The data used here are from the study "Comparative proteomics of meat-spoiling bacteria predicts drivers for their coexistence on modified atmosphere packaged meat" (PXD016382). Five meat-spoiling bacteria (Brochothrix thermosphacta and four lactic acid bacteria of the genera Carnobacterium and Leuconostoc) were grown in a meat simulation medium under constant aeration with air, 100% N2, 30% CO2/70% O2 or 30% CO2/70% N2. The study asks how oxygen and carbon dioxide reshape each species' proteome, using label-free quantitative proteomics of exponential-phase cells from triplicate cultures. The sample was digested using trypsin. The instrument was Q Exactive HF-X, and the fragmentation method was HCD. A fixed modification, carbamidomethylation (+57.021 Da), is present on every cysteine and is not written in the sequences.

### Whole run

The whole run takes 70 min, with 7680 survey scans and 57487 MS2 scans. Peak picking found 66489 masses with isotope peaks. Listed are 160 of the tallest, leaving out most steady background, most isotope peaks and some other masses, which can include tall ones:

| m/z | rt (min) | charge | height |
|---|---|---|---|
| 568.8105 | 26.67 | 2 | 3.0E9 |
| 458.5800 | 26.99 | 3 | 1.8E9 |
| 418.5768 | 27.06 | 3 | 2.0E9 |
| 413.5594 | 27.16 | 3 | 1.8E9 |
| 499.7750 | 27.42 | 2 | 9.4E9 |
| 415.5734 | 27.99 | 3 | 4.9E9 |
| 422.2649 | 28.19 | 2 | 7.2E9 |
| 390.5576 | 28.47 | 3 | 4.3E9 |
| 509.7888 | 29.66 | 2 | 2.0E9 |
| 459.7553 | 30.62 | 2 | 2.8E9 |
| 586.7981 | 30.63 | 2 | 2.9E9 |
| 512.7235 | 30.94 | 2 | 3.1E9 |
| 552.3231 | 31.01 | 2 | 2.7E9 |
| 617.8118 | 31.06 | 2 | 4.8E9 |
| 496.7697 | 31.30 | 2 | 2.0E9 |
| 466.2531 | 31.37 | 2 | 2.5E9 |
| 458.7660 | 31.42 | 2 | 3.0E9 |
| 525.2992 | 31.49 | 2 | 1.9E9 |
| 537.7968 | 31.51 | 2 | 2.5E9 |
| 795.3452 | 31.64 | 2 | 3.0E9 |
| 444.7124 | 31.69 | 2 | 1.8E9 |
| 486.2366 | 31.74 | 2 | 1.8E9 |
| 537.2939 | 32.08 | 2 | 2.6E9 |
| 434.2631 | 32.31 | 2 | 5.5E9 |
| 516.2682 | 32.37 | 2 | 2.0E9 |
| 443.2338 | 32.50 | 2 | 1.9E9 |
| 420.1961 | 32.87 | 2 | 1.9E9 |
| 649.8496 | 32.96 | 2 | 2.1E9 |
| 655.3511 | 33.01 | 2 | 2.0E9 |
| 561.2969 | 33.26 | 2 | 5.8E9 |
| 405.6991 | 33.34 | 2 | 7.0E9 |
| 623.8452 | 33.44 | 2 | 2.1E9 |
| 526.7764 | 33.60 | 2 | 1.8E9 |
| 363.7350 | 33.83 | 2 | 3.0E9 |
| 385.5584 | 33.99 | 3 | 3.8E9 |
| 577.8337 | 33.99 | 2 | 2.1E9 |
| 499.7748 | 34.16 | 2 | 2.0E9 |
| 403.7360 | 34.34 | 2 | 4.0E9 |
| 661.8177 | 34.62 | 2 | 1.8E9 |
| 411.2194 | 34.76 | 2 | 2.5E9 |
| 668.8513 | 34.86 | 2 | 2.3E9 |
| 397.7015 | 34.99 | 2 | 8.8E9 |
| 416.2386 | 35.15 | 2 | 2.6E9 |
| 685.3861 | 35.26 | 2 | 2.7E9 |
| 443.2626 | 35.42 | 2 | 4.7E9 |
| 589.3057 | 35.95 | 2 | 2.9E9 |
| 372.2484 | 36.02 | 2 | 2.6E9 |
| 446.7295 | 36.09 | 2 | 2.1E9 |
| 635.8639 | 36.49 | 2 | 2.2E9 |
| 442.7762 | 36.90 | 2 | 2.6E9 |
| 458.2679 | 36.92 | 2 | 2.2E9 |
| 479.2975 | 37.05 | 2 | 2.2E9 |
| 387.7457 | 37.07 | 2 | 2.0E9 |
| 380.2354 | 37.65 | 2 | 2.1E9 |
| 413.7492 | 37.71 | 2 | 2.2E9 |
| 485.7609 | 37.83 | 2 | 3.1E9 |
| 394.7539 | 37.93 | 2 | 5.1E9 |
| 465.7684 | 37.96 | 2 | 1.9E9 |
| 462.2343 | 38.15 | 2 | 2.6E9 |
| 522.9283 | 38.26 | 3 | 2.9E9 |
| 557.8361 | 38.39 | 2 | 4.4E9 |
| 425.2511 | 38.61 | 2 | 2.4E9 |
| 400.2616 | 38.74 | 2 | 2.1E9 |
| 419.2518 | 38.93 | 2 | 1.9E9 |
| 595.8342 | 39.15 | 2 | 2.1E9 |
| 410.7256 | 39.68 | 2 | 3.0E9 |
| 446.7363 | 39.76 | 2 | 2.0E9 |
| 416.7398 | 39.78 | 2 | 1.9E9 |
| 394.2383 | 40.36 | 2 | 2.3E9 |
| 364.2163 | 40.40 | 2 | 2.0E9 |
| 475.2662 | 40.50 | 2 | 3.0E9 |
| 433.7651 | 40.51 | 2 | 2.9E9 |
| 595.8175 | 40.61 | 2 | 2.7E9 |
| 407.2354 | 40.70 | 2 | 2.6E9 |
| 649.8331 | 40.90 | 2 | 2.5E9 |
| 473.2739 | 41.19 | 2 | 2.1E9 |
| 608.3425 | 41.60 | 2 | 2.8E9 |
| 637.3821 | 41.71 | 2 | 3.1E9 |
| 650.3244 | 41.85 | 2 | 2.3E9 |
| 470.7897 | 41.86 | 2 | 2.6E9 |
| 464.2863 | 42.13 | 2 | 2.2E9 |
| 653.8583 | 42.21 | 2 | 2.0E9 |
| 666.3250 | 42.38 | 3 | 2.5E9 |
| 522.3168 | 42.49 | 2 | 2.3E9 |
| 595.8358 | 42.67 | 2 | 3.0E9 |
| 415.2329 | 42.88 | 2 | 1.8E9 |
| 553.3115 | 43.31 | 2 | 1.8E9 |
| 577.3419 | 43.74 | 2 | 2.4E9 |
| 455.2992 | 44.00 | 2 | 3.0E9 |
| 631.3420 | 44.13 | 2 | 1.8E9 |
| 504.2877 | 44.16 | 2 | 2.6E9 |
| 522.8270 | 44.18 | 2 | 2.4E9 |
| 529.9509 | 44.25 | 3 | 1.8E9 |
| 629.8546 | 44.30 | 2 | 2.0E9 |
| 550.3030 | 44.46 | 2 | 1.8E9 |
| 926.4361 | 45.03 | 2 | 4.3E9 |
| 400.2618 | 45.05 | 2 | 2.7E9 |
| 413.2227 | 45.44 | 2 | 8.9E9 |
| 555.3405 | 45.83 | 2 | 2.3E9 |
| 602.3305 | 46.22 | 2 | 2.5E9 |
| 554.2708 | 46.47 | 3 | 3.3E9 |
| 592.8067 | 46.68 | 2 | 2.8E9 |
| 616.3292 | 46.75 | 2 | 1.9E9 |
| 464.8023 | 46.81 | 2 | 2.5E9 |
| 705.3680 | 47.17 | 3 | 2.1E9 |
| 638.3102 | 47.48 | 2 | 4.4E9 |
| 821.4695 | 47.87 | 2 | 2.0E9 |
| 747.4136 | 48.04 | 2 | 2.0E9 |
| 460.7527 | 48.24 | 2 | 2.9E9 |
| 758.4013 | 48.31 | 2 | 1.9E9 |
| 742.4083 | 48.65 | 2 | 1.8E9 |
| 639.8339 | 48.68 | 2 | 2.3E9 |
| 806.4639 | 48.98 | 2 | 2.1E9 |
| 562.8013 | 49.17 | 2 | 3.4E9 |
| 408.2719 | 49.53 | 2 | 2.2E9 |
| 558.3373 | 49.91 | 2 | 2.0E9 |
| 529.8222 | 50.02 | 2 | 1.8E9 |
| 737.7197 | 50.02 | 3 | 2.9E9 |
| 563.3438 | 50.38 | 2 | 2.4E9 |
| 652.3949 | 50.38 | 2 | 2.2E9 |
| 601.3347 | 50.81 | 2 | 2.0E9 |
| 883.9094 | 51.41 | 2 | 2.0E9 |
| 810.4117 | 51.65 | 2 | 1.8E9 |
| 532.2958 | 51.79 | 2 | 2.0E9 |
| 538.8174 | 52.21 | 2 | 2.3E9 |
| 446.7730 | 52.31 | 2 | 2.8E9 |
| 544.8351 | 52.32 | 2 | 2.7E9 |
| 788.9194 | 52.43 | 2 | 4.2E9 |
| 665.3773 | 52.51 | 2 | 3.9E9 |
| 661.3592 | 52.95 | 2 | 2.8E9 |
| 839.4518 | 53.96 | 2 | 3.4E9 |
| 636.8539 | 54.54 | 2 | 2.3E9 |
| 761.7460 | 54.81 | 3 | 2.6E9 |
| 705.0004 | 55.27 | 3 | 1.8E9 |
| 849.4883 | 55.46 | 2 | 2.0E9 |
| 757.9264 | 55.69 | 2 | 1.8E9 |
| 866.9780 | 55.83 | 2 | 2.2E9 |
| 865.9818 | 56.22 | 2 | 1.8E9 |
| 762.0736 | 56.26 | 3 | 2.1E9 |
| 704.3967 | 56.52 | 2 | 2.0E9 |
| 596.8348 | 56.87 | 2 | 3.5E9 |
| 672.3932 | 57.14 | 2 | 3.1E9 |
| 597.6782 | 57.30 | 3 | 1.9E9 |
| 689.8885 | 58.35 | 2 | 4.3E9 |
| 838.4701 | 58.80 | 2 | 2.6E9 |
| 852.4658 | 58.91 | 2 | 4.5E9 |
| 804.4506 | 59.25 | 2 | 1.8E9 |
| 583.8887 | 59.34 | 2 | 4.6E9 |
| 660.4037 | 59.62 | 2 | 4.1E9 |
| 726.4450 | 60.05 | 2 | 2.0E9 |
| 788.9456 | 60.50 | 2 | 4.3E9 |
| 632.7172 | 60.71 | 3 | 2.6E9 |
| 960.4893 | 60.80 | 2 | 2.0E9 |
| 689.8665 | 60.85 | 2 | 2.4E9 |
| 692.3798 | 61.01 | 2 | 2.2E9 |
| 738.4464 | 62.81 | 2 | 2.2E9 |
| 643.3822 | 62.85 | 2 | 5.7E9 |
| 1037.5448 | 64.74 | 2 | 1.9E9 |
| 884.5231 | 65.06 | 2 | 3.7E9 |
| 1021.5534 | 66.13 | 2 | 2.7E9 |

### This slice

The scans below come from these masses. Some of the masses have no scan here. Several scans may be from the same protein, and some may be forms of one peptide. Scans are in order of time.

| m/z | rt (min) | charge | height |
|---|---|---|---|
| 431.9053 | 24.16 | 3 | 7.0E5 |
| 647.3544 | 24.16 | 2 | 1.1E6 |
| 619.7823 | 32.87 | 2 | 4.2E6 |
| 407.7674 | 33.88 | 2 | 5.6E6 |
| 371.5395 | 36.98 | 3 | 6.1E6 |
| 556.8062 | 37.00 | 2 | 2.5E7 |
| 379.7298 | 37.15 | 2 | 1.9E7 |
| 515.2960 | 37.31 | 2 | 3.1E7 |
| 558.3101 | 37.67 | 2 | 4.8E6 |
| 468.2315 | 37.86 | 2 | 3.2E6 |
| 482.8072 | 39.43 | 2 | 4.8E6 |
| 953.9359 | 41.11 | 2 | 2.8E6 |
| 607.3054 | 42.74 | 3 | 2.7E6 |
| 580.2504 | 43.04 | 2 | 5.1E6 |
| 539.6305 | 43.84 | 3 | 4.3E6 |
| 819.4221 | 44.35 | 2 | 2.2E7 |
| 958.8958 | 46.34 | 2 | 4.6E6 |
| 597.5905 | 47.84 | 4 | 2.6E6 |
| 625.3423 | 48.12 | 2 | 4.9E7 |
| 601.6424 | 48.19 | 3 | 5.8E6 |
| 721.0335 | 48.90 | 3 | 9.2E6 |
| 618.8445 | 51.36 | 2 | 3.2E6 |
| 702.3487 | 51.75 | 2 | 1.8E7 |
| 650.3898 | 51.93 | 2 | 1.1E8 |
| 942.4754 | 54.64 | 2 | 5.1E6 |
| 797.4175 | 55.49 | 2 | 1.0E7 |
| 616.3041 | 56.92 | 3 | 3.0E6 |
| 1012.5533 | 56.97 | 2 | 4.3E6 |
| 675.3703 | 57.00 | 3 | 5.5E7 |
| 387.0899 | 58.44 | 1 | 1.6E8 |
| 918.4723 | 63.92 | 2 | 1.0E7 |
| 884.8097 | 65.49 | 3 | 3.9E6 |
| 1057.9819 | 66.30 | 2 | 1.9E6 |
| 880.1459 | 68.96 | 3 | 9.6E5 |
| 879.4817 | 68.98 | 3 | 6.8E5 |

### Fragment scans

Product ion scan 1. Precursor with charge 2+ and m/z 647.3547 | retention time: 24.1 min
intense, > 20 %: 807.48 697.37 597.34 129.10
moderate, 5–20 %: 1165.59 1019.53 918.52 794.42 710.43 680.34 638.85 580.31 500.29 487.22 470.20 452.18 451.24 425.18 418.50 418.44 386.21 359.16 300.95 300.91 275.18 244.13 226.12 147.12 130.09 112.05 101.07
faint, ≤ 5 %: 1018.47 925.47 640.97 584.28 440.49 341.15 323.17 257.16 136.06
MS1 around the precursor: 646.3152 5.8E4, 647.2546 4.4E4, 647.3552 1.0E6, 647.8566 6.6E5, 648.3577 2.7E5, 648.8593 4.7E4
Ion assignments:
147.12 → y1 +K
275.18 → y2 +Q
500.29 → y4 +PQ
597.34 → y5 +P
710.43 → y6 +L
807.48 → y7 +P
1165.59 → y10 +DDQ
244.13 → b2 +KD
359.16 → b3 +D
487.22 → b4 +Q
584.28 → b5 +P
697.37 → b6 +L
794.42 → b7 +P
1019.53 → b9 +PQ
129.10 → y1-H2O
130.09 → y1-NH3
257.16 → y2-H2O
386.21 → y3-NH3
580.31 → y5-NH3
918.52 → y8-NH3
226.12 → b2-H2O
341.15 → b3-H2O
470.20 → b4-NH3
680.34 → b6-NH3
638.85 → precursor-NH3++
323.17 → int. PPQ
451.24 → int. PPQQ
101.07 → Q immonium
Leading candidate: KDDQPLPPQQK 0.99
Source protein: DUF1456 domain-containing protein (BTBSAS_50117, A0A1D2LB35)

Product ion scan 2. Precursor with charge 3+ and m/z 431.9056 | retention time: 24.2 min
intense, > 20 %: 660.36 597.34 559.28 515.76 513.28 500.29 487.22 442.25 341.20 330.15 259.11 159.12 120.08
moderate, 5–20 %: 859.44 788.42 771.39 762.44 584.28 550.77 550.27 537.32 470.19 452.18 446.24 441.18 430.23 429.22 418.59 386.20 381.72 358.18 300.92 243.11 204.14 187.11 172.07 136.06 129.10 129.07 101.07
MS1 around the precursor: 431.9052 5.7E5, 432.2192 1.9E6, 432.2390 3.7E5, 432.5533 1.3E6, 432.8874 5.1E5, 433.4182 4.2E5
Same neutral mass as scan 1, in a different charge state and at about the same time. Recurring here: that scan's b4, b5, y4 and y5.
Ion assignments:
500.29 → y4
597.34 → y5 +P
487.22 → b4
584.28 → b5 +P
386.20 → y3-NH3
470.19 → b4-NH3
Leading candidate: KDDQPLPPQQK 0.90
Source protein: DUF1456 domain-containing protein (BTBSAS_50117, A0A1D2LB35)

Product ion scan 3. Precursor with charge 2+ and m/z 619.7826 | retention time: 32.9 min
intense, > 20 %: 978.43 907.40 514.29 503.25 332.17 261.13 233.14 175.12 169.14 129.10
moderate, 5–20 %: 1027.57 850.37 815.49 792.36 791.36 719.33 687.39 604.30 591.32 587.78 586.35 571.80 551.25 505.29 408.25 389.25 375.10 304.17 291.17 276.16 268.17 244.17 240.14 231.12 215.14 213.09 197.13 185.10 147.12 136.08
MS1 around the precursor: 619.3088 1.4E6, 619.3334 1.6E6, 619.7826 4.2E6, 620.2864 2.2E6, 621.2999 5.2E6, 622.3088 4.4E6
Ion assignments:
147.12 → y1 +K
291.17 → y3 +SG
503.25 → y5 +PD
604.30 → y6 +T
719.33 → y7 +D
850.37 → y8 +M
907.40 → y9 +G
978.43 → y10 +A
261.13 → b2 +M[Oxidation]I
332.17 → b3 +A
129.10 → y1-H2O
197.13 → b2-CH4SO
268.17 → b3-CH4SO
233.14 → a2
587.78 → precursor-CH4SO++
185.10 → int. PD-CO
213.09 → int. PD
Leading candidate: M[Oxidation]IAGMDTPDSGK 0.99
Source protein: ABC transporter ATP-binding protein (BTBSAS_140015, A0A1D2LAS6)

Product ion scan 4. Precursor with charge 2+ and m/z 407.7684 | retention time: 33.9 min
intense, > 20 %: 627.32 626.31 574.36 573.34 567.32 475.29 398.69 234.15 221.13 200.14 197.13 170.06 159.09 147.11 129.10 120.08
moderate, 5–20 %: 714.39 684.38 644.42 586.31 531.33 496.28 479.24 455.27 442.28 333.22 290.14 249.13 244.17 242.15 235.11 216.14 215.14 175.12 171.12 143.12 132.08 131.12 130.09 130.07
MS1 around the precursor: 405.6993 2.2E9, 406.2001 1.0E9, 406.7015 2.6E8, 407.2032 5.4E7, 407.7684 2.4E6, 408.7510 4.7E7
Ion assignments:
147.11 → y1 +K
531.33 → y4 +DRL
644.42 → y5 +L
171.12 → b2 +VA
130.09 → y1-NH3
143.12 → a2
Leading candidate: VALDRLK 0.90
Source protein: Tyrosine-protein kinase CpsD (RAK27_13940, A0AAW9JWT4, Carnobacterium maltaromaticum)

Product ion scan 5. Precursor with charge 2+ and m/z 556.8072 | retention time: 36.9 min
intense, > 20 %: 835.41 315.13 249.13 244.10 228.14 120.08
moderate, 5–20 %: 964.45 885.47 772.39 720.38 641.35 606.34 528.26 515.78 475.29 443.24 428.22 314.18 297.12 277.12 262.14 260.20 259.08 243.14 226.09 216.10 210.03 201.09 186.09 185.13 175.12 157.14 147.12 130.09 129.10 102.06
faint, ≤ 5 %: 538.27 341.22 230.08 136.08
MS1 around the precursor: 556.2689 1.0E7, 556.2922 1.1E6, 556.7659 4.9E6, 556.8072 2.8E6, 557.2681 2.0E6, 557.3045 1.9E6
Ion assignments:
175.12 → y1 +R
528.26 → y4 +THD
641.35 → y5 +I
772.39 → y6 +M
885.47 → y7 +L
228.14 → b3 +GAV
341.22 → b4 +L
Leading candidate: GAVLMITHDR 0.99
Source protein: ABC transporter ATP-binding protein (BTBSAS_140015, A0A1D2LAS6)
Likely also present: FEDNMSQIK, charge 2, m/z 556.26; its peaks: y1 147.12, y2 260.20, b2 277.12, y4 475.29, y5 606.34, y6 720.38, y7 835.41, y8 964.45

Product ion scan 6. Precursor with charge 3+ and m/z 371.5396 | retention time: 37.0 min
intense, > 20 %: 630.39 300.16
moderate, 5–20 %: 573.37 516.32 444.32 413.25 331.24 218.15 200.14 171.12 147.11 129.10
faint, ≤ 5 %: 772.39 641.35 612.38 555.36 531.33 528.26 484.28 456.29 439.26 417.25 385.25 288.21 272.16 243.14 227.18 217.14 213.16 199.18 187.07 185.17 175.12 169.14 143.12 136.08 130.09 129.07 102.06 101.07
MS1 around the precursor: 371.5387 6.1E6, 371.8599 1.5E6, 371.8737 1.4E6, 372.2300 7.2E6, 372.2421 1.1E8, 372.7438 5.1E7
Same neutral mass as scan 5, in a different charge state and at about the same time. Recurring here: scan 5's y1, y4, y5 and y6.
Ion assignments:
175.12 → y1 +R
528.26 → y4 +THD
641.35 → y5 +I
772.39 → y6 +M
129.07 → b2 +GA
101.07 → a2
200.14 → a3
Leading candidate: GAVLMITHDR 0.90
Source protein: ABC transporter ATP-binding protein (BTBSAS_140015, A0A1D2LAS6)

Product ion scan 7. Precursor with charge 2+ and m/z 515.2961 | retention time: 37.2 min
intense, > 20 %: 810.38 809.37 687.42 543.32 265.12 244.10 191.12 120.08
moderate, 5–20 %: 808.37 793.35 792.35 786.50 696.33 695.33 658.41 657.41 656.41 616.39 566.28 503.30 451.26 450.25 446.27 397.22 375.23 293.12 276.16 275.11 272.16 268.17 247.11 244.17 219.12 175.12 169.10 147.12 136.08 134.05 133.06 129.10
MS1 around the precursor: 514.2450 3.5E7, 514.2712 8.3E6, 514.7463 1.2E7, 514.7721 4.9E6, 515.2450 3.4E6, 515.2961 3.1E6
Ion assignments:
175.12 → y1 +R
503.30 → y5
616.39 → y6 +I
687.42 → y7 +A
786.50 → y8 +V
244.10 → b2 +DQ
Leading candidate: DQVAITAGVR 0.99
Source protein: Chorismate synthase (aroC, A0A1D2LVS9)

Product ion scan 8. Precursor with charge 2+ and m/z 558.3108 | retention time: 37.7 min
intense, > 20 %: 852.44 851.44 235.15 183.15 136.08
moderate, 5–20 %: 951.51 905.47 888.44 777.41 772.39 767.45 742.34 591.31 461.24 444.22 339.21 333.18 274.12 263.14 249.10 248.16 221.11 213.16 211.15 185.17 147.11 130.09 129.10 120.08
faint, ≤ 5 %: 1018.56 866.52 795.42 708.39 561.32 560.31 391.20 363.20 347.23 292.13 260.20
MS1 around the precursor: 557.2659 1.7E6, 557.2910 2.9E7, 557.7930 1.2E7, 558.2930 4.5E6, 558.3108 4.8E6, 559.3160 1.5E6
Ion assignments:
147.11 → y1 +K
248.16 → y2 +T
363.20 → y3 +D
591.31 → y5 +DI
777.41 → y7 +SV
905.47 → y8 +Q
1018.56 → y9 +L
211.15 → b2 +PL
339.21 → b3 +Q
129.10 → y1-H2O
130.09 → y1-NH3
888.44 → y8-NH3
183.15 → a2
Leading candidate: PLQSVDIDTK 0.99
Source protein: Chorismate synthase (aroC, A0A1D2LVS9)

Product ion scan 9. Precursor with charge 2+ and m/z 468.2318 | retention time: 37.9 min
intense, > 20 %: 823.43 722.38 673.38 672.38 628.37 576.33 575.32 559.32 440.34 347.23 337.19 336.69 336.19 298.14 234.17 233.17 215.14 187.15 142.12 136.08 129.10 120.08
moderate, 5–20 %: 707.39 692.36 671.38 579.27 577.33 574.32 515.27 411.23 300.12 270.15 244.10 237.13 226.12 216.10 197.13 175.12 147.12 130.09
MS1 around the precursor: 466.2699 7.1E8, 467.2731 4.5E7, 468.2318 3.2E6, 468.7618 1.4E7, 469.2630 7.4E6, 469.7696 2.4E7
Ion assignments:
175.12 → y1 +R
579.27 → y4 +AWM[Oxidation]
692.36 → y5 +L
244.10 → b2 +NE
216.10 → a2
Leading candidate: NELAWM[Oxidation]R 0.90
Source protein: ABC transporter ATP-binding protein (BTBSAS_140015, A0A1D2LAS6)

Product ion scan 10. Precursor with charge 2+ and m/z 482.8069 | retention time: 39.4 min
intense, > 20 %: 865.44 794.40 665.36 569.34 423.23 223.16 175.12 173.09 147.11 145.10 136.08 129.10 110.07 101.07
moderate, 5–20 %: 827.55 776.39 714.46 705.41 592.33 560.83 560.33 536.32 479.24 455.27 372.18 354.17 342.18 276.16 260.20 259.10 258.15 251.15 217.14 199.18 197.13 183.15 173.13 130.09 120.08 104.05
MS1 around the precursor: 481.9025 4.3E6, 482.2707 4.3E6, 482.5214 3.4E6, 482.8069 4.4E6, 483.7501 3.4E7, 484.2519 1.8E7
Ion assignments:
147.11 → y1 +K
260.20 → y2 +L
714.46 → y6
827.55 → y7 +I
251.15 → b2 +HI
479.24 → b4 +NN
592.33 → b5 +L
705.41 → b6 +L
129.10 → y1-H2O
130.09 → y1-NH3
223.16 → a2
342.18 → int. INN
455.27 → int. INNL
110.07 → H immonium
Leading candidate: HINNLLLK 0.99
Source protein: DUF1456 domain-containing protein (BTBSAS_50117, A0A1D2LB35)
Likely also present: TAEELFEK, charge 2, m/z 483.75; its peaks: b2 173.09, y2 276.16, y3 423.23, y4 536.32, y5 665.36, y6 794.40, y7 865.44

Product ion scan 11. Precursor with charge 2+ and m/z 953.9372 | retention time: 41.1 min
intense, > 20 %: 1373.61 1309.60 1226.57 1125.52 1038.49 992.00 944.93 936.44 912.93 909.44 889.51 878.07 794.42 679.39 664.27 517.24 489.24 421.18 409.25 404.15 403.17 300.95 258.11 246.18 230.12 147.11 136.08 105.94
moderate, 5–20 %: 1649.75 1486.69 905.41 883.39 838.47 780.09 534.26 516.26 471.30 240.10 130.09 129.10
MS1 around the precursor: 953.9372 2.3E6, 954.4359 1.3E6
Ion assignments:
147.11 → y1 +K
246.18 → y2 +V
409.25 → y3 +Y
679.39 → y6 +GNV
794.42 → y7 +D
909.44 → y8 +D
1038.49 → y9 +E
1125.52 → y10 +S
1226.57 → y11 +T
1373.61 → y12 +M[Oxidation]
1486.69 → y13 +L
1649.75 → y14 +Y
258.11 → b2 +QE
421.18 → b3 +Y
534.26 → b4 +L
129.10 → y1-H2O
130.09 → y1-NH3
240.10 → b2-H2O
403.17 → b3-H2O
404.15 → b3-NH3
516.26 → b4-H2O
517.24 → b4-NH3
664.27 → b5-NH3
230.12 → a2
944.93 → precursor-H2O++
136.08 → Y immonium
Leading candidate: QEYLM[Oxidation]TSEDDGNVYVK 0.99
Source protein: DUF1456 domain-containing protein (BTBSAS_50117, A0A1D2LB35)

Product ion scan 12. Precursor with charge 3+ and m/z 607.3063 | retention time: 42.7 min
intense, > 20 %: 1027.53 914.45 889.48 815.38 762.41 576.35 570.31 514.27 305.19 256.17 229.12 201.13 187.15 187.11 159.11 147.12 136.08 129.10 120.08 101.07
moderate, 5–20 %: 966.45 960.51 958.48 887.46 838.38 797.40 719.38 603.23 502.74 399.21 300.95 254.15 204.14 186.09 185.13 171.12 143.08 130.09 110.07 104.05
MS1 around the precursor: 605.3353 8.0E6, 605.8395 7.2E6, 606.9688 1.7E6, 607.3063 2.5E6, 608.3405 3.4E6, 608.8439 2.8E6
Ion assignments: nothing assigned
Leading candidate: not identified

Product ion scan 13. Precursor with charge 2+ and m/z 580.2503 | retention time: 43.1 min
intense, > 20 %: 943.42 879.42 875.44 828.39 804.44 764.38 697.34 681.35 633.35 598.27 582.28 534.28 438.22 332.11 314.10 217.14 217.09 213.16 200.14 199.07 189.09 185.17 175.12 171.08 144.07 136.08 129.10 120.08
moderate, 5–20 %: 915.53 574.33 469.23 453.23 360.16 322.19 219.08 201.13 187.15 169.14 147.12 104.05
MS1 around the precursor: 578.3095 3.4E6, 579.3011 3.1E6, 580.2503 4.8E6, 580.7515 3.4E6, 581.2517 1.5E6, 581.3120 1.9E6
Ion assignments:
175.12 → y1 +R
322.19 → y2 +F
469.23 → y3 +M[Oxidation]
598.27 → y4 +E
697.34 → y5 +V
828.39 → y6 +M
943.42 → y7 +D
217.09 → b2 +DT
332.11 → b3 +D
534.28 → y4-CH4SO
633.35 → y5-CH4SO
764.38 → y6-CH4SO
879.42 → y7-CH4SO
199.07 → b2-H2O
314.10 → b3-H2O
189.09 → a2
360.16 → int. MVE
104.05 → M immonium
120.08 → F immonium
Leading candidate: DTDMVEM[Oxidation]FR 0.90; alternatively DTDM[Oxidation]VEMFR 0.10
Positional isomers that this scan does not fully resolve.
Source protein: DUF1456 domain-containing protein (BTBSAS_50117, A0A1D2LB35)

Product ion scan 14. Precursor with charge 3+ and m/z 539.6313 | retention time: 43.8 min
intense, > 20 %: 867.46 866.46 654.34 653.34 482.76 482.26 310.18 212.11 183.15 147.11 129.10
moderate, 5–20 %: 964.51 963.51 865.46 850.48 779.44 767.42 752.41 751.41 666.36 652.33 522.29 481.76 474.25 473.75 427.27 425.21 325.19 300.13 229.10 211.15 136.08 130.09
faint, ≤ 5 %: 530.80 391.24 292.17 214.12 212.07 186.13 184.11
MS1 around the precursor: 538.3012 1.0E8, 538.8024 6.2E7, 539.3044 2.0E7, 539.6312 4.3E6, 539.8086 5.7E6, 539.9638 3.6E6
Ion assignments: nothing assigned
Leading candidate: not identified

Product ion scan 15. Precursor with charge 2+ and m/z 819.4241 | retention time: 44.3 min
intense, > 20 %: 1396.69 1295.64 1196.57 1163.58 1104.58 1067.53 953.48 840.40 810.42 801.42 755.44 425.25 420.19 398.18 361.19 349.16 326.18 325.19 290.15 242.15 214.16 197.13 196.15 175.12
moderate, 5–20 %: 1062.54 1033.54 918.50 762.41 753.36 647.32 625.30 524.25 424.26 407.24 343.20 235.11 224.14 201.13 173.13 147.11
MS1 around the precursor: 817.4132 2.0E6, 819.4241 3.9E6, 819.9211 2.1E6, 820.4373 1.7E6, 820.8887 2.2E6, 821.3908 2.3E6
Ion assignments:
175.12 → y1 +R
361.19 → y3 +GE
524.25 → y4 +Y
625.30 → y5 +T
753.36 → y6 +Q
840.40 → y7 +S
953.48 → y8 +I
1067.53 → y9 +N
1196.57 → y10 +E
1295.64 → y11 +V
1396.69 → y12 +T
242.15 → b2 +QI
343.20 → b3 +T
224.14 → b2-H2O
325.19 → b3-H2O
326.18 → b3-NH3
424.26 → b4-H2O
425.25 → b4-NH3
214.16 → a2
810.42 → precursor-H2O++
173.13 → int. TV-CO
201.13 → int. TV
Leading candidate: QITVENISQTYGER 0.99
Source protein: ABC transporter ATP-binding protein (BTBSAS_140015, A0A1D2LAS6)

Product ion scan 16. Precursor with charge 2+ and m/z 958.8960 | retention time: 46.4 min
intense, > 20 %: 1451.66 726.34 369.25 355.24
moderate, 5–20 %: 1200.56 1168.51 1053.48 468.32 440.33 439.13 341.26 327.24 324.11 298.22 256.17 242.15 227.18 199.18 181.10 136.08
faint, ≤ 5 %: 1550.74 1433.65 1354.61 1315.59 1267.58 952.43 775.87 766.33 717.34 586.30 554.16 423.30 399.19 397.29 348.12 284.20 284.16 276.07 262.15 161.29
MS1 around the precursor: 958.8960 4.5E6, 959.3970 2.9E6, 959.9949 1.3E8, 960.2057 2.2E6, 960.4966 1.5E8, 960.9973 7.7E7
Ion assignments:
586.30 → y4
1200.56 → y10
1315.59 → y11 +D
324.11 → b2 +YC
439.13 → b3 +D
136.08 → Y immonium
Leading candidate: YCDYDPDTDSVFYEK 0.90
Source protein: HD domain-containing protein (ywfO, A0A1D2L269)

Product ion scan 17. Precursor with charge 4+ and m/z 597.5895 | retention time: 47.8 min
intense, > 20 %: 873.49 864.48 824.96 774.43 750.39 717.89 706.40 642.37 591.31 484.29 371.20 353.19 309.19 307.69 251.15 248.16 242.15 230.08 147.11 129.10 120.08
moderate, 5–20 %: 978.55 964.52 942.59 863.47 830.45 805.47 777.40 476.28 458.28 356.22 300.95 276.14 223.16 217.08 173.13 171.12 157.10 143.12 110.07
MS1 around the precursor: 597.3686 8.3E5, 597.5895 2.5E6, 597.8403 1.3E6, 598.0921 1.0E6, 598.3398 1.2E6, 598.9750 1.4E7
Compared with scan 8, the neutral mass is about 1271.72 Da heavier. Recurring here: that scan's y1, y2, y5 and y7.
Ion assignments:
147.11 → y1 +K
248.16 → y2 +T
476.28 → y4 +ID
591.31 → y5 +D
777.40 → y7 +SV
717.89 → y12++
774.43 → y13++ +L
824.96 → y14++ +T
873.49 → y15++ +P
978.55 → y17++ +PI
157.10 → b2 +GV
642.37 → b6
864.48 → y15-H2O++
129.10 → a2
276.14 → a3
217.08 → int. DT
242.15 → int. LQ
Leading candidate: GVM[Oxidation]KPIPTLYRPLQSVDIDTK 0.99
Source protein: Chorismate synthase (aroC, A0A1D2LVS9)

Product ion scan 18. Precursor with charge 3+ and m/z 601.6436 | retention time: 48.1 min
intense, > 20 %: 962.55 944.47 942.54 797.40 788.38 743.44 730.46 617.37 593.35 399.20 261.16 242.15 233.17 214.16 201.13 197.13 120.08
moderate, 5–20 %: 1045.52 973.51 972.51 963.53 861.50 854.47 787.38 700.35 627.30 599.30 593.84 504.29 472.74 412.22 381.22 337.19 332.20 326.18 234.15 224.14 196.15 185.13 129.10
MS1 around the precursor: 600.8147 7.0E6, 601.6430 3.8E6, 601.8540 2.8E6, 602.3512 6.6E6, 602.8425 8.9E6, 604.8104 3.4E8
Ion assignments:
599.30 → y5
700.35 → y6 +T
797.40 → y7 +P
399.20 → y7++
944.47 → y8 +F
472.74 → y8++
1045.52 → y9 +T
242.15 → b2 +QL
224.14 → b2-H2O
627.30 → b6-H2O
214.16 → a2
120.08 → F immonium
Leading candidate: QLGMTNLTFPTAEHSR 0.90
Source protein: HD domain-containing protein (ywfO, A0A1D2L269)
Likely also present: QLTMIINGVSK, charge 2, m/z 602.35; its peaks: y2 234.15, y5 504.29, y6 617.37, y7 730.46, y8 861.50, y9 962.55

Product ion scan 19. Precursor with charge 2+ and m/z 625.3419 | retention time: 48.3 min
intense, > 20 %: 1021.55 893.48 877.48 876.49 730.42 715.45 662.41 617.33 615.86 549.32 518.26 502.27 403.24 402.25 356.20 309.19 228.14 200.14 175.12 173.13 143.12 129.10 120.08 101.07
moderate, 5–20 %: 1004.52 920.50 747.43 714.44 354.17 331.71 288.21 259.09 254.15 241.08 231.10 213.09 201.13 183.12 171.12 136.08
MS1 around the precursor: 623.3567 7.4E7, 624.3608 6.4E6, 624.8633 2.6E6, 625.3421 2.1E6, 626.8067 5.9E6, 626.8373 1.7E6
Ion assignments:
175.12 → y1 +R
403.24 → y3 +VE
518.26 → y4 +D
617.33 → y5 +V
730.42 → y6 +I
893.48 → y7 +Y
1021.55 → y8 +Q
228.14 → b2 +NL
356.20 → b3 +Q
1004.52 → y8-NH3
502.27 → y8-H2O++
200.14 → a2
101.07 → Q immonium
136.08 → Y immonium
Leading candidate: NLQYIVDVER isolated at M+1 0.90

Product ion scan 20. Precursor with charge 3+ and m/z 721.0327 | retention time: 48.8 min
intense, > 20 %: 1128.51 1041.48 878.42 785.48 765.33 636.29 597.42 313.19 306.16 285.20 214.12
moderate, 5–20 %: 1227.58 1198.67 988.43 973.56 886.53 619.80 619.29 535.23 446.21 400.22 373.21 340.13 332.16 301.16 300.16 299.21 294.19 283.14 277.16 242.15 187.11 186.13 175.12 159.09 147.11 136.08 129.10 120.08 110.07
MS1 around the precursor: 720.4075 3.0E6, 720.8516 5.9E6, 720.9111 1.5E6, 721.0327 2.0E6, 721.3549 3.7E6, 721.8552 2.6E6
Ion assignments:
175.12 → y1 +R
597.42 → y5
299.21 → y5++
785.48 → y7 +GM
886.53 → y8 +T
973.56 → y9 +S
1041.48 → b11
110.07 → H immonium
120.08 → F immonium
Leading candidate: ATNHLGGFEGGM[Oxidation]STGMPIIVR 0.90
Source protein: Chorismate synthase (aroC, A0A1D2LVS9)

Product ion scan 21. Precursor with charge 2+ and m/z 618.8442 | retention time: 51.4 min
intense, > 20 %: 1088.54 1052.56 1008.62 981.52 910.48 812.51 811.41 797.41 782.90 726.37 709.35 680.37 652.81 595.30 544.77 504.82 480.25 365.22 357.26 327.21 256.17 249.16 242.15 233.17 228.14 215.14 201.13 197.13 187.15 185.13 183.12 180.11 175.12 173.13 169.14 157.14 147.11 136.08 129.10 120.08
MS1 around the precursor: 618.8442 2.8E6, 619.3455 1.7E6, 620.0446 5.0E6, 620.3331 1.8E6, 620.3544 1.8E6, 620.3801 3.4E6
Ion assignments:
147.11 → y1 +K
365.22 → y3 +AF
480.25 → y4 +N[Deamidated]
680.37 → y6 +SI
811.41 → y7 +M
910.48 → y8 +V
981.52 → y9 +A
1052.56 → y10 +A
185.13 → b2 +IA
256.17 → b3 +A
327.21 → b4 +A
129.10 → y1-H2O
157.14 → a2
242.15 → int. AAV
120.08 → F immonium
Leading candidate: IAAAVMSIN[Deamidated]AFK 0.99
Source protein: Chorismate synthase (aroC, A0A1D2LVS9)

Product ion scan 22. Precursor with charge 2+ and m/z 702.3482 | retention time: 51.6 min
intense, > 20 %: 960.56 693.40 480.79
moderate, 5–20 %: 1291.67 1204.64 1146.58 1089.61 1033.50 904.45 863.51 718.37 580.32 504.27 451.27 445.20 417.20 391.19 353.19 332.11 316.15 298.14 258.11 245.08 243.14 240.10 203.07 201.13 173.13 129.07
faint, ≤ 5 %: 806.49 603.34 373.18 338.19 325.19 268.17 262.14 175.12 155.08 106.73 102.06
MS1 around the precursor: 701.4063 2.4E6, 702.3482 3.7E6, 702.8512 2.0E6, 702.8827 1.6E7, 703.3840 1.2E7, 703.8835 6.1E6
Ion assignments:
262.14 → y2 +DK
391.19 → y3 +E
504.27 → y4 +I
603.34 → y5 +V
718.37 → y6 +D
904.45 → y7 +W
1033.50 → y8 +E
1146.58 → y9 +L
258.11 → b2 +EQ
373.18 → y3-H2O
240.10 → b2-H2O
353.19 → b3-H2O
102.06 → a1
Leading candidate: EQLEWDVIEDK 0.99
Source protein: ABC transporter ATP-binding protein (BTBSAS_140015, A0A1D2LAS6)
Likely also present: LSDEPGIIEIYR, charge 2, m/z 702.88; its peaks: y1 175.12, b2 201.13, b3 316.15, y2 338.19, b4 445.20, y3 451.27, y4 580.32, y5 693.40, y6 806.49, y7 863.51, y8 960.56, y9 1089.61, y10 1204.64, y11 1291.67

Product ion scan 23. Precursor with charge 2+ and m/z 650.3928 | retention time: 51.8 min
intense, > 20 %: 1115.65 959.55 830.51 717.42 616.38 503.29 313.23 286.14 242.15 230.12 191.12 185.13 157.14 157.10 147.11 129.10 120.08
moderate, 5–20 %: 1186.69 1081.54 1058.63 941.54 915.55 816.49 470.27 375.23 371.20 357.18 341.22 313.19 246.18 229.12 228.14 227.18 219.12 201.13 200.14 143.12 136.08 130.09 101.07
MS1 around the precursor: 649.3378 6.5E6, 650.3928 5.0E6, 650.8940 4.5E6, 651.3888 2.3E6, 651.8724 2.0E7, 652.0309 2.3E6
Ion assignments:
147.11 → y1 +K
246.18 → y2 +V
375.23 → y3 +E
503.29 → y4 +Q
616.38 → y5 +L
717.42 → y6 +T
830.51 → y7 +L
959.55 → y8 +E
1058.63 → y9 +V
1115.65 → y10 +G
1186.69 → y11 +A
185.13 → b2 +LA
242.15 → b3 +G
341.22 → b4 +V
470.27 → b5 +E
129.10 → y1-H2O
130.09 → y1-NH3
941.54 → y8-H2O
157.14 → a2
313.23 → a4
157.10 → int. GV
201.13 → int. VE-CO
228.14 → int. AGV
229.12 → int. VE
286.14 → int. GVE
371.20 → int. LQE
101.07 → Q immonium
Leading candidate: LAGVELTLQEVK 0.90
Source protein: DUF1456 domain-containing protein (BTBSAS_50117, A0A1D2LB35)

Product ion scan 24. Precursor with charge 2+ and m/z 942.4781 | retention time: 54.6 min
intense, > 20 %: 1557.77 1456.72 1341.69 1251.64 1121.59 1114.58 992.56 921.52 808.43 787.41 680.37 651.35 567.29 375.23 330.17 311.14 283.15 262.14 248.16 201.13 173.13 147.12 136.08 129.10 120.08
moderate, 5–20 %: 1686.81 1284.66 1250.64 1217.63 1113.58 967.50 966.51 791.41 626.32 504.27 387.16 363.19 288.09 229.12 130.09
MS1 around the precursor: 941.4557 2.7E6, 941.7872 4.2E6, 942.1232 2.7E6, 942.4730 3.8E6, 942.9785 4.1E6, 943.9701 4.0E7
Ion assignments:
147.12 → y1 +K
262.14 → y2 +D
375.23 → y3 +L
504.27 → y4 +E
651.35 → y5 +F
1217.63 → y10
787.41 → y13++ +LDQ
311.14 → b2 +YF
129.10 → y1-H2O
130.09 → y1-NH3
283.15 → a2
120.08 → F immonium
136.08 → Y immonium
Leading candidate: YFLDQTTNHIFELDK 0.99
Source protein: ABC transporter ATP-binding protein (BTBSAS_140015, A0A1D2LAS6)

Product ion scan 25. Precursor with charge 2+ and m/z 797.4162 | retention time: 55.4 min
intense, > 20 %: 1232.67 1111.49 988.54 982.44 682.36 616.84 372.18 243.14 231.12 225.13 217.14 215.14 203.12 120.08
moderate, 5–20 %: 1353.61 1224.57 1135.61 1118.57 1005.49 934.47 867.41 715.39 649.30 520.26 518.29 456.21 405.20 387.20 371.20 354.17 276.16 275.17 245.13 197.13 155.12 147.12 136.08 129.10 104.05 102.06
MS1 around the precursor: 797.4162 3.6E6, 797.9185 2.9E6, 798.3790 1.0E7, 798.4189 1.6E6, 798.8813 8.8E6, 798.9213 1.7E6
Ion assignments:
147.12 → y1 +K
276.16 → y2 +E
405.20 → y3 +E
518.29 → y4 +I
988.54 → y9
1135.61 → y10 +F
1232.67 → y11 +P
616.84 → y11++
682.36 → y12++ +M
231.12 → b2 +VM
129.10 → y1-H2O
387.20 → y3-H2O
203.12 → a2
215.14 → int. IE-CO
217.14 → int. PF-CO
225.13 → int. IE-H2O
243.14 → int. IE
245.13 → int. PF
354.17 → int. IEE-H2O
372.18 → int. IEE
102.06 → E immonium
104.05 → M immonium
120.08 → F immonium
Leading candidate: VMMPFGNTVVIEEK 0.99
Source protein: HD domain-containing protein (ywfO, A0A1D2L269)

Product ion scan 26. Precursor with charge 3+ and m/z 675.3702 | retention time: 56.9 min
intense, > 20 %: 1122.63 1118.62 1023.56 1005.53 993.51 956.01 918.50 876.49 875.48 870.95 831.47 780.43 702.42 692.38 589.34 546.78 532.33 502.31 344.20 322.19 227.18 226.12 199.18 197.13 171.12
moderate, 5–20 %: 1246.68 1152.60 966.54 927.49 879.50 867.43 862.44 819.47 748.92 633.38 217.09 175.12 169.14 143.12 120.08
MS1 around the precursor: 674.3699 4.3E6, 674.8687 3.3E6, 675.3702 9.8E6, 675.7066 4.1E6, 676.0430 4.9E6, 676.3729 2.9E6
Ion assignments:
502.31 → y5
589.34 → y6 +S
702.42 → y7 +L
831.47 → y8 +E
918.50 → y9 +S
1118.62 → y11 +SI
1246.68 → y12 +Q
692.38 → y13++ +H
748.92 → y14++ +I
870.95 → y16++ +ED
927.49 → y17++ +I
956.01 → y18++ +G
171.12 → b2 +LG
993.51 → b9
862.44 → y16-NH3++
143.12 → a2
Leading candidate: LGIEDIHQSISELSGGQLK 0.99
Source protein: ABC transporter ATP-binding protein (BTBSAS_140015, A0A1D2LAS6)
Likely also present: LLVGSVTEYVIR, charge 2, m/z 674.91; its peaks: y1 175.12, b2 227.18, y6 780.43, y7 879.50, y8 966.54, y9 1023.56, y10 1122.63

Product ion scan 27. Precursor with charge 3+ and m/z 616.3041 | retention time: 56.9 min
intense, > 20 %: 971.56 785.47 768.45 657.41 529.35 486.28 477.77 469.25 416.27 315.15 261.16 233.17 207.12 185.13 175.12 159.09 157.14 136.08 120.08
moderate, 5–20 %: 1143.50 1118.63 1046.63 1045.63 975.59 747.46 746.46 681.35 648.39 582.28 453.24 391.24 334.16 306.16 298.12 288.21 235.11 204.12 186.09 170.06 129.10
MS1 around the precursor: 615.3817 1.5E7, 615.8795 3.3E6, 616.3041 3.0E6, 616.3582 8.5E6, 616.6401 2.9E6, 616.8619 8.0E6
Ion assignments:
175.12 → y1 +R
453.24 → y3 +MF
582.28 → y4 +E
681.35 → y5 +V
1143.50 → y9
235.11 → b2 +YA
207.12 → a2
120.08 → F immonium
136.08 → Y immonium
Leading candidate: YALDIKDTDMVEMFR 0.90
Source protein: DUF1456 domain-containing protein (BTBSAS_50117, A0A1D2LB35)

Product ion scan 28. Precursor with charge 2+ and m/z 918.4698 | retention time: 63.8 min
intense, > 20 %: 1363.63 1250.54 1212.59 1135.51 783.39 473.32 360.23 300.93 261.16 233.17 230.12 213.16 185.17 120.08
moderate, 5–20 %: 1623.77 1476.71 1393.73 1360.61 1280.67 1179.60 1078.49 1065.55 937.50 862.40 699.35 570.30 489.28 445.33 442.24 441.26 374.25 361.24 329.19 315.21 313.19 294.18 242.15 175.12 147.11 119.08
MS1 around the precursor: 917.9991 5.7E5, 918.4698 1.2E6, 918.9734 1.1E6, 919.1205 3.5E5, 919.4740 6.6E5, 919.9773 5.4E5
Ion assignments: nothing assigned
Leading candidate: no reliable match

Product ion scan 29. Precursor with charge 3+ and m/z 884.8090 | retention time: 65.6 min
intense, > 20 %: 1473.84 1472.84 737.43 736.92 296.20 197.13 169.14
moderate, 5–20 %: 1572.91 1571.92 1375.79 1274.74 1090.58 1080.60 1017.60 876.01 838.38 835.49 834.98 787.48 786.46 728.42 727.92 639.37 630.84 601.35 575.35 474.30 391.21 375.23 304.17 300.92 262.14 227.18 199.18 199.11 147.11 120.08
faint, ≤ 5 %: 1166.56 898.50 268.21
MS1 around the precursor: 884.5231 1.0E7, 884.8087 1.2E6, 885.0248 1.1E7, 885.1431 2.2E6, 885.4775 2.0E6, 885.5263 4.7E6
Ion assignments:
147.11 → y1 +K
391.21 → y3 +PM[Oxidation]
838.38 → y7
1166.56 → y10 +SQI
227.18 → b2 +II
630.84 → b11++
199.18 → a2
120.08 → F immonium
Leading candidate: IILDPHTEVNQILSQINADFPM[Oxidation]K 0.30
Source protein: HD domain-containing protein (ywfO, A0A1D2L269), if the peptide is right

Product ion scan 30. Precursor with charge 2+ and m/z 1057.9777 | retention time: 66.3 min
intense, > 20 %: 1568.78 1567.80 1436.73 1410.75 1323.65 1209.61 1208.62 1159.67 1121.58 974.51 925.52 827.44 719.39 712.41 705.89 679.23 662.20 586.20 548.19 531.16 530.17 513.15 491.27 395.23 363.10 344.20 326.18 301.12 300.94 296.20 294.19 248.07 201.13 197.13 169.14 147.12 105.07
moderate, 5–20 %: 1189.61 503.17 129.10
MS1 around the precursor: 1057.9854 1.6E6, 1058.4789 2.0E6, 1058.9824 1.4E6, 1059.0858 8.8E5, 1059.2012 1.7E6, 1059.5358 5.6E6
Ion assignments:
147.12 → y1 +K
294.19 → y2 +F
395.23 → y3 +T
712.41 → y6 +GFI
827.44 → y7 +N[Deamidated]
974.51 → y8 +F
1121.58 → y9 +F
1208.62 → y10 +S
1323.65 → y11 +D
1436.73 → y12 +I
248.07 → b2 +SC
363.10 → b3 +D
548.19 → b5 +NA
679.23 → b6 +M
129.10 → y1-H2O
530.17 → b5-H2O
531.16 → b5-NH3
662.20 → b6-NH3
301.12 → int. DNA
Leading candidate: SCDNAMIDSFFN[Deamidated]GFITFK 0.99
Source protein: DUF1456 domain-containing protein (BTBSAS_50117, A0A1D2LB35)

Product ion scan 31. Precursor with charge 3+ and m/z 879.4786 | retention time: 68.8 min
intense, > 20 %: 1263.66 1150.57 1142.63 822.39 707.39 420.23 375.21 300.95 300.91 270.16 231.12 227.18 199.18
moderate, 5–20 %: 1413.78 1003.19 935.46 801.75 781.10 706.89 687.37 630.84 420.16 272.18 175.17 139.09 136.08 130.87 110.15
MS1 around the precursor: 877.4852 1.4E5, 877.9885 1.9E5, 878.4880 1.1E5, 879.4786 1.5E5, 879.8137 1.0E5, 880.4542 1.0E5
Ion assignments:
375.21 → y3 +PMK
822.39 → y7
935.46 → y8 +I
1150.57 → y10 +SQ
1263.66 → y11 +L
227.18 → b2 +II
630.84 → b11++
687.37 → b12++ +I
199.18 → a2
Leading candidate: IILDPHTEVNQILSQINADFPMK 0.90
Source protein: HD domain-containing protein (ywfO, A0A1D2L269)

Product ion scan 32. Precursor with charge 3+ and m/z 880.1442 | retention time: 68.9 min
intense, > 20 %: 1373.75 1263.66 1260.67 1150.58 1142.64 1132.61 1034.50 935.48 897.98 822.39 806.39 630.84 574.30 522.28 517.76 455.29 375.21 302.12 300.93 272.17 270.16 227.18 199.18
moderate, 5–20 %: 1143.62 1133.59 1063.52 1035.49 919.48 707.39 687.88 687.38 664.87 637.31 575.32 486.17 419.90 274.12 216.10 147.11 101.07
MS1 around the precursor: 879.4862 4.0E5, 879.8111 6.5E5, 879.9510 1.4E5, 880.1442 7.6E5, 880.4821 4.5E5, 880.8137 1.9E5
Ion assignments:
147.11 → y1 +K
375.21 → y3 +PM
522.28 → y4 +F
637.31 → y5 +D
822.39 → y7 +NA
935.48 → y8 +I
1063.52 → y9 +Q
1150.58 → y10 +S
1263.66 → y11 +L
227.18 → b2 +II
455.29 → b4 +LD
919.48 → b8
1132.61 → b10 +VN
1260.67 → b11 +Q
630.84 → b11++
1373.75 → b12 +I
687.38 → b12++
1034.50 → y18-NH3++
199.18 → a2
216.10 → int. SQ
101.07 → Q immonium
687.88 → b12++ iso1
Leading candidate: IILDPHTEVNQILSQINADFPMK isolated at M+2 0.99
Source protein: HD domain-containing protein (ywfO, A0A1D2L269)

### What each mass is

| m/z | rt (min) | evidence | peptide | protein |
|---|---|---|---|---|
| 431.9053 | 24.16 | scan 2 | KDDQPLPPQQK | DUF1456 domain-containing protein (A0A1D2LB35) |
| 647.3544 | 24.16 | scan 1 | KDDQPLPPQQK | DUF1456 domain-containing protein (A0A1D2LB35) |
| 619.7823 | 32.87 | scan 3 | M[Oxidation]IAGMDTPDSGK | ABC transporter ATP-binding protein (A0A1D2LAS6) |
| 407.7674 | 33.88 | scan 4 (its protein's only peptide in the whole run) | VALDRLK | Tyrosine-protein kinase CpsD (A0AAW9JWT4) (rests on one peptide) |
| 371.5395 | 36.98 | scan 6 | GAVLMITHDR | ABC transporter ATP-binding protein (A0A1D2LAS6) |
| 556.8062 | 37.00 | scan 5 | GAVLMITHDR | ABC transporter ATP-binding protein (A0A1D2LAS6) |
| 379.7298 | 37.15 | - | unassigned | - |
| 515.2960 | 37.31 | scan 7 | DQVAITAGVR | aroC |
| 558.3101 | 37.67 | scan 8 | PLQSVDIDTK | aroC |
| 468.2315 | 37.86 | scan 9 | NELAWM[Oxidation]R | ABC transporter ATP-binding protein (A0A1D2LAS6) |
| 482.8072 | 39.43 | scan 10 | HINNLLLK | DUF1456 domain-containing protein (A0A1D2LB35) |
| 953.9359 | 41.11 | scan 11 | QEYLM[Oxidation]TSEDDGNVYVK | DUF1456 domain-containing protein (A0A1D2LB35) |
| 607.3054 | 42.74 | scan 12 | unassigned | - |
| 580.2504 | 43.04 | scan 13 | DTDMVEM[Oxidation]FR (site uncertain) | DUF1456 domain-containing protein (A0A1D2LB35) |
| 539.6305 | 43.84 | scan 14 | unassigned | - |
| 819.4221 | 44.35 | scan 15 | QITVENISQTYGER | ABC transporter ATP-binding protein (A0A1D2LAS6) |
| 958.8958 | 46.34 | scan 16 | YCDYDPDTDSVFYEK | ywfO |
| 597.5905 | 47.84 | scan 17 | GVM[Oxidation]KPIPTLYRPLQSVDIDTK | aroC |
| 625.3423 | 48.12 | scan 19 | NLQYIVDVER isolated at M+1 | - |
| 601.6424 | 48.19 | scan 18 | QLGMTNLTFPTAEHSR | ywfO |
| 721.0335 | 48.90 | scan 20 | ATNHLGGFEGGM[Oxidation]STGMPIIVR | aroC |
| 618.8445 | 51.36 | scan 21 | IAAAVMSIN[Deamidated]AFK | aroC |
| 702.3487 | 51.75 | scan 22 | EQLEWDVIEDK | ABC transporter ATP-binding protein (A0A1D2LAS6) |
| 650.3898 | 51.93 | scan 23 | LAGVELTLQEVK | DUF1456 domain-containing protein (A0A1D2LB35) |
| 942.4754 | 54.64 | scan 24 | YFLDQTTNHIFELDK | ABC transporter ATP-binding protein (A0A1D2LAS6) |
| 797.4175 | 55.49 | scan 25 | VMMPFGNTVVIEEK | ywfO |
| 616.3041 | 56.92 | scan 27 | YALDIKDTDMVEMFR | DUF1456 domain-containing protein (A0A1D2LB35) |
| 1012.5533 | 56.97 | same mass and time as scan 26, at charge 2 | LGIEDIHQSISELSGGQLK | ABC transporter ATP-binding protein (A0A1D2LAS6) |
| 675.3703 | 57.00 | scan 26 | LGIEDIHQSISELSGGQLK | ABC transporter ATP-binding protein (A0A1D2LAS6) |
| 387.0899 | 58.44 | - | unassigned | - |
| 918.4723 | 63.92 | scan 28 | unassigned | - |
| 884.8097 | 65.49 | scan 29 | IILDPHTEVNQILSQINADFPM[Oxidation]K (only a guess) | ywfO, if the peptide is right |
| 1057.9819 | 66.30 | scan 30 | SCDNAMIDSFFN[Deamidated]GFITFK | DUF1456 domain-containing protein (A0A1D2LB35) |
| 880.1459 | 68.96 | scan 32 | IILDPHTEVNQILSQINADFPMK isolated at M+2 | ywfO |
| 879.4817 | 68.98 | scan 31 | IILDPHTEVNQILSQINADFPMK | ywfO |

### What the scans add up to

- Scans 1, 2, 10, 11, 13, 23, 27 and 30: 7 peptides of DUF1456 domain-containing protein (BTBSAS_50117, A0A1D2LB35). These scans cover residues 12-38, 44-77, 81-91 and 97-104 of its 166 residues.
- Scans 3, 5, 6, 9, 15, 22, 24 and 26: 7 peptides of ABC transporter ATP-binding protein (BTBSAS_140015, A0A1D2LAS6). These scans cover residues 3-16, 48-59, 147-165, 206-230, 267-273 and 567-577 of its 632 residues.
- Scans 7, 8, 17, 20 and 21: 5 peptides of Chorismate synthase (aroC, A0A1D2LVS9). These scans cover residues 54-63, 244-255 and 288-329 of its 389 residues.
- Scans 16, 18, 25, 31 and 32: 4 peptides of HD domain-containing protein (ywfO, A0A1D2L269). These scans cover residues 43-58, 127-149, 201-214 and 321-335 of its 436 residues. Scan 29 may belong here too.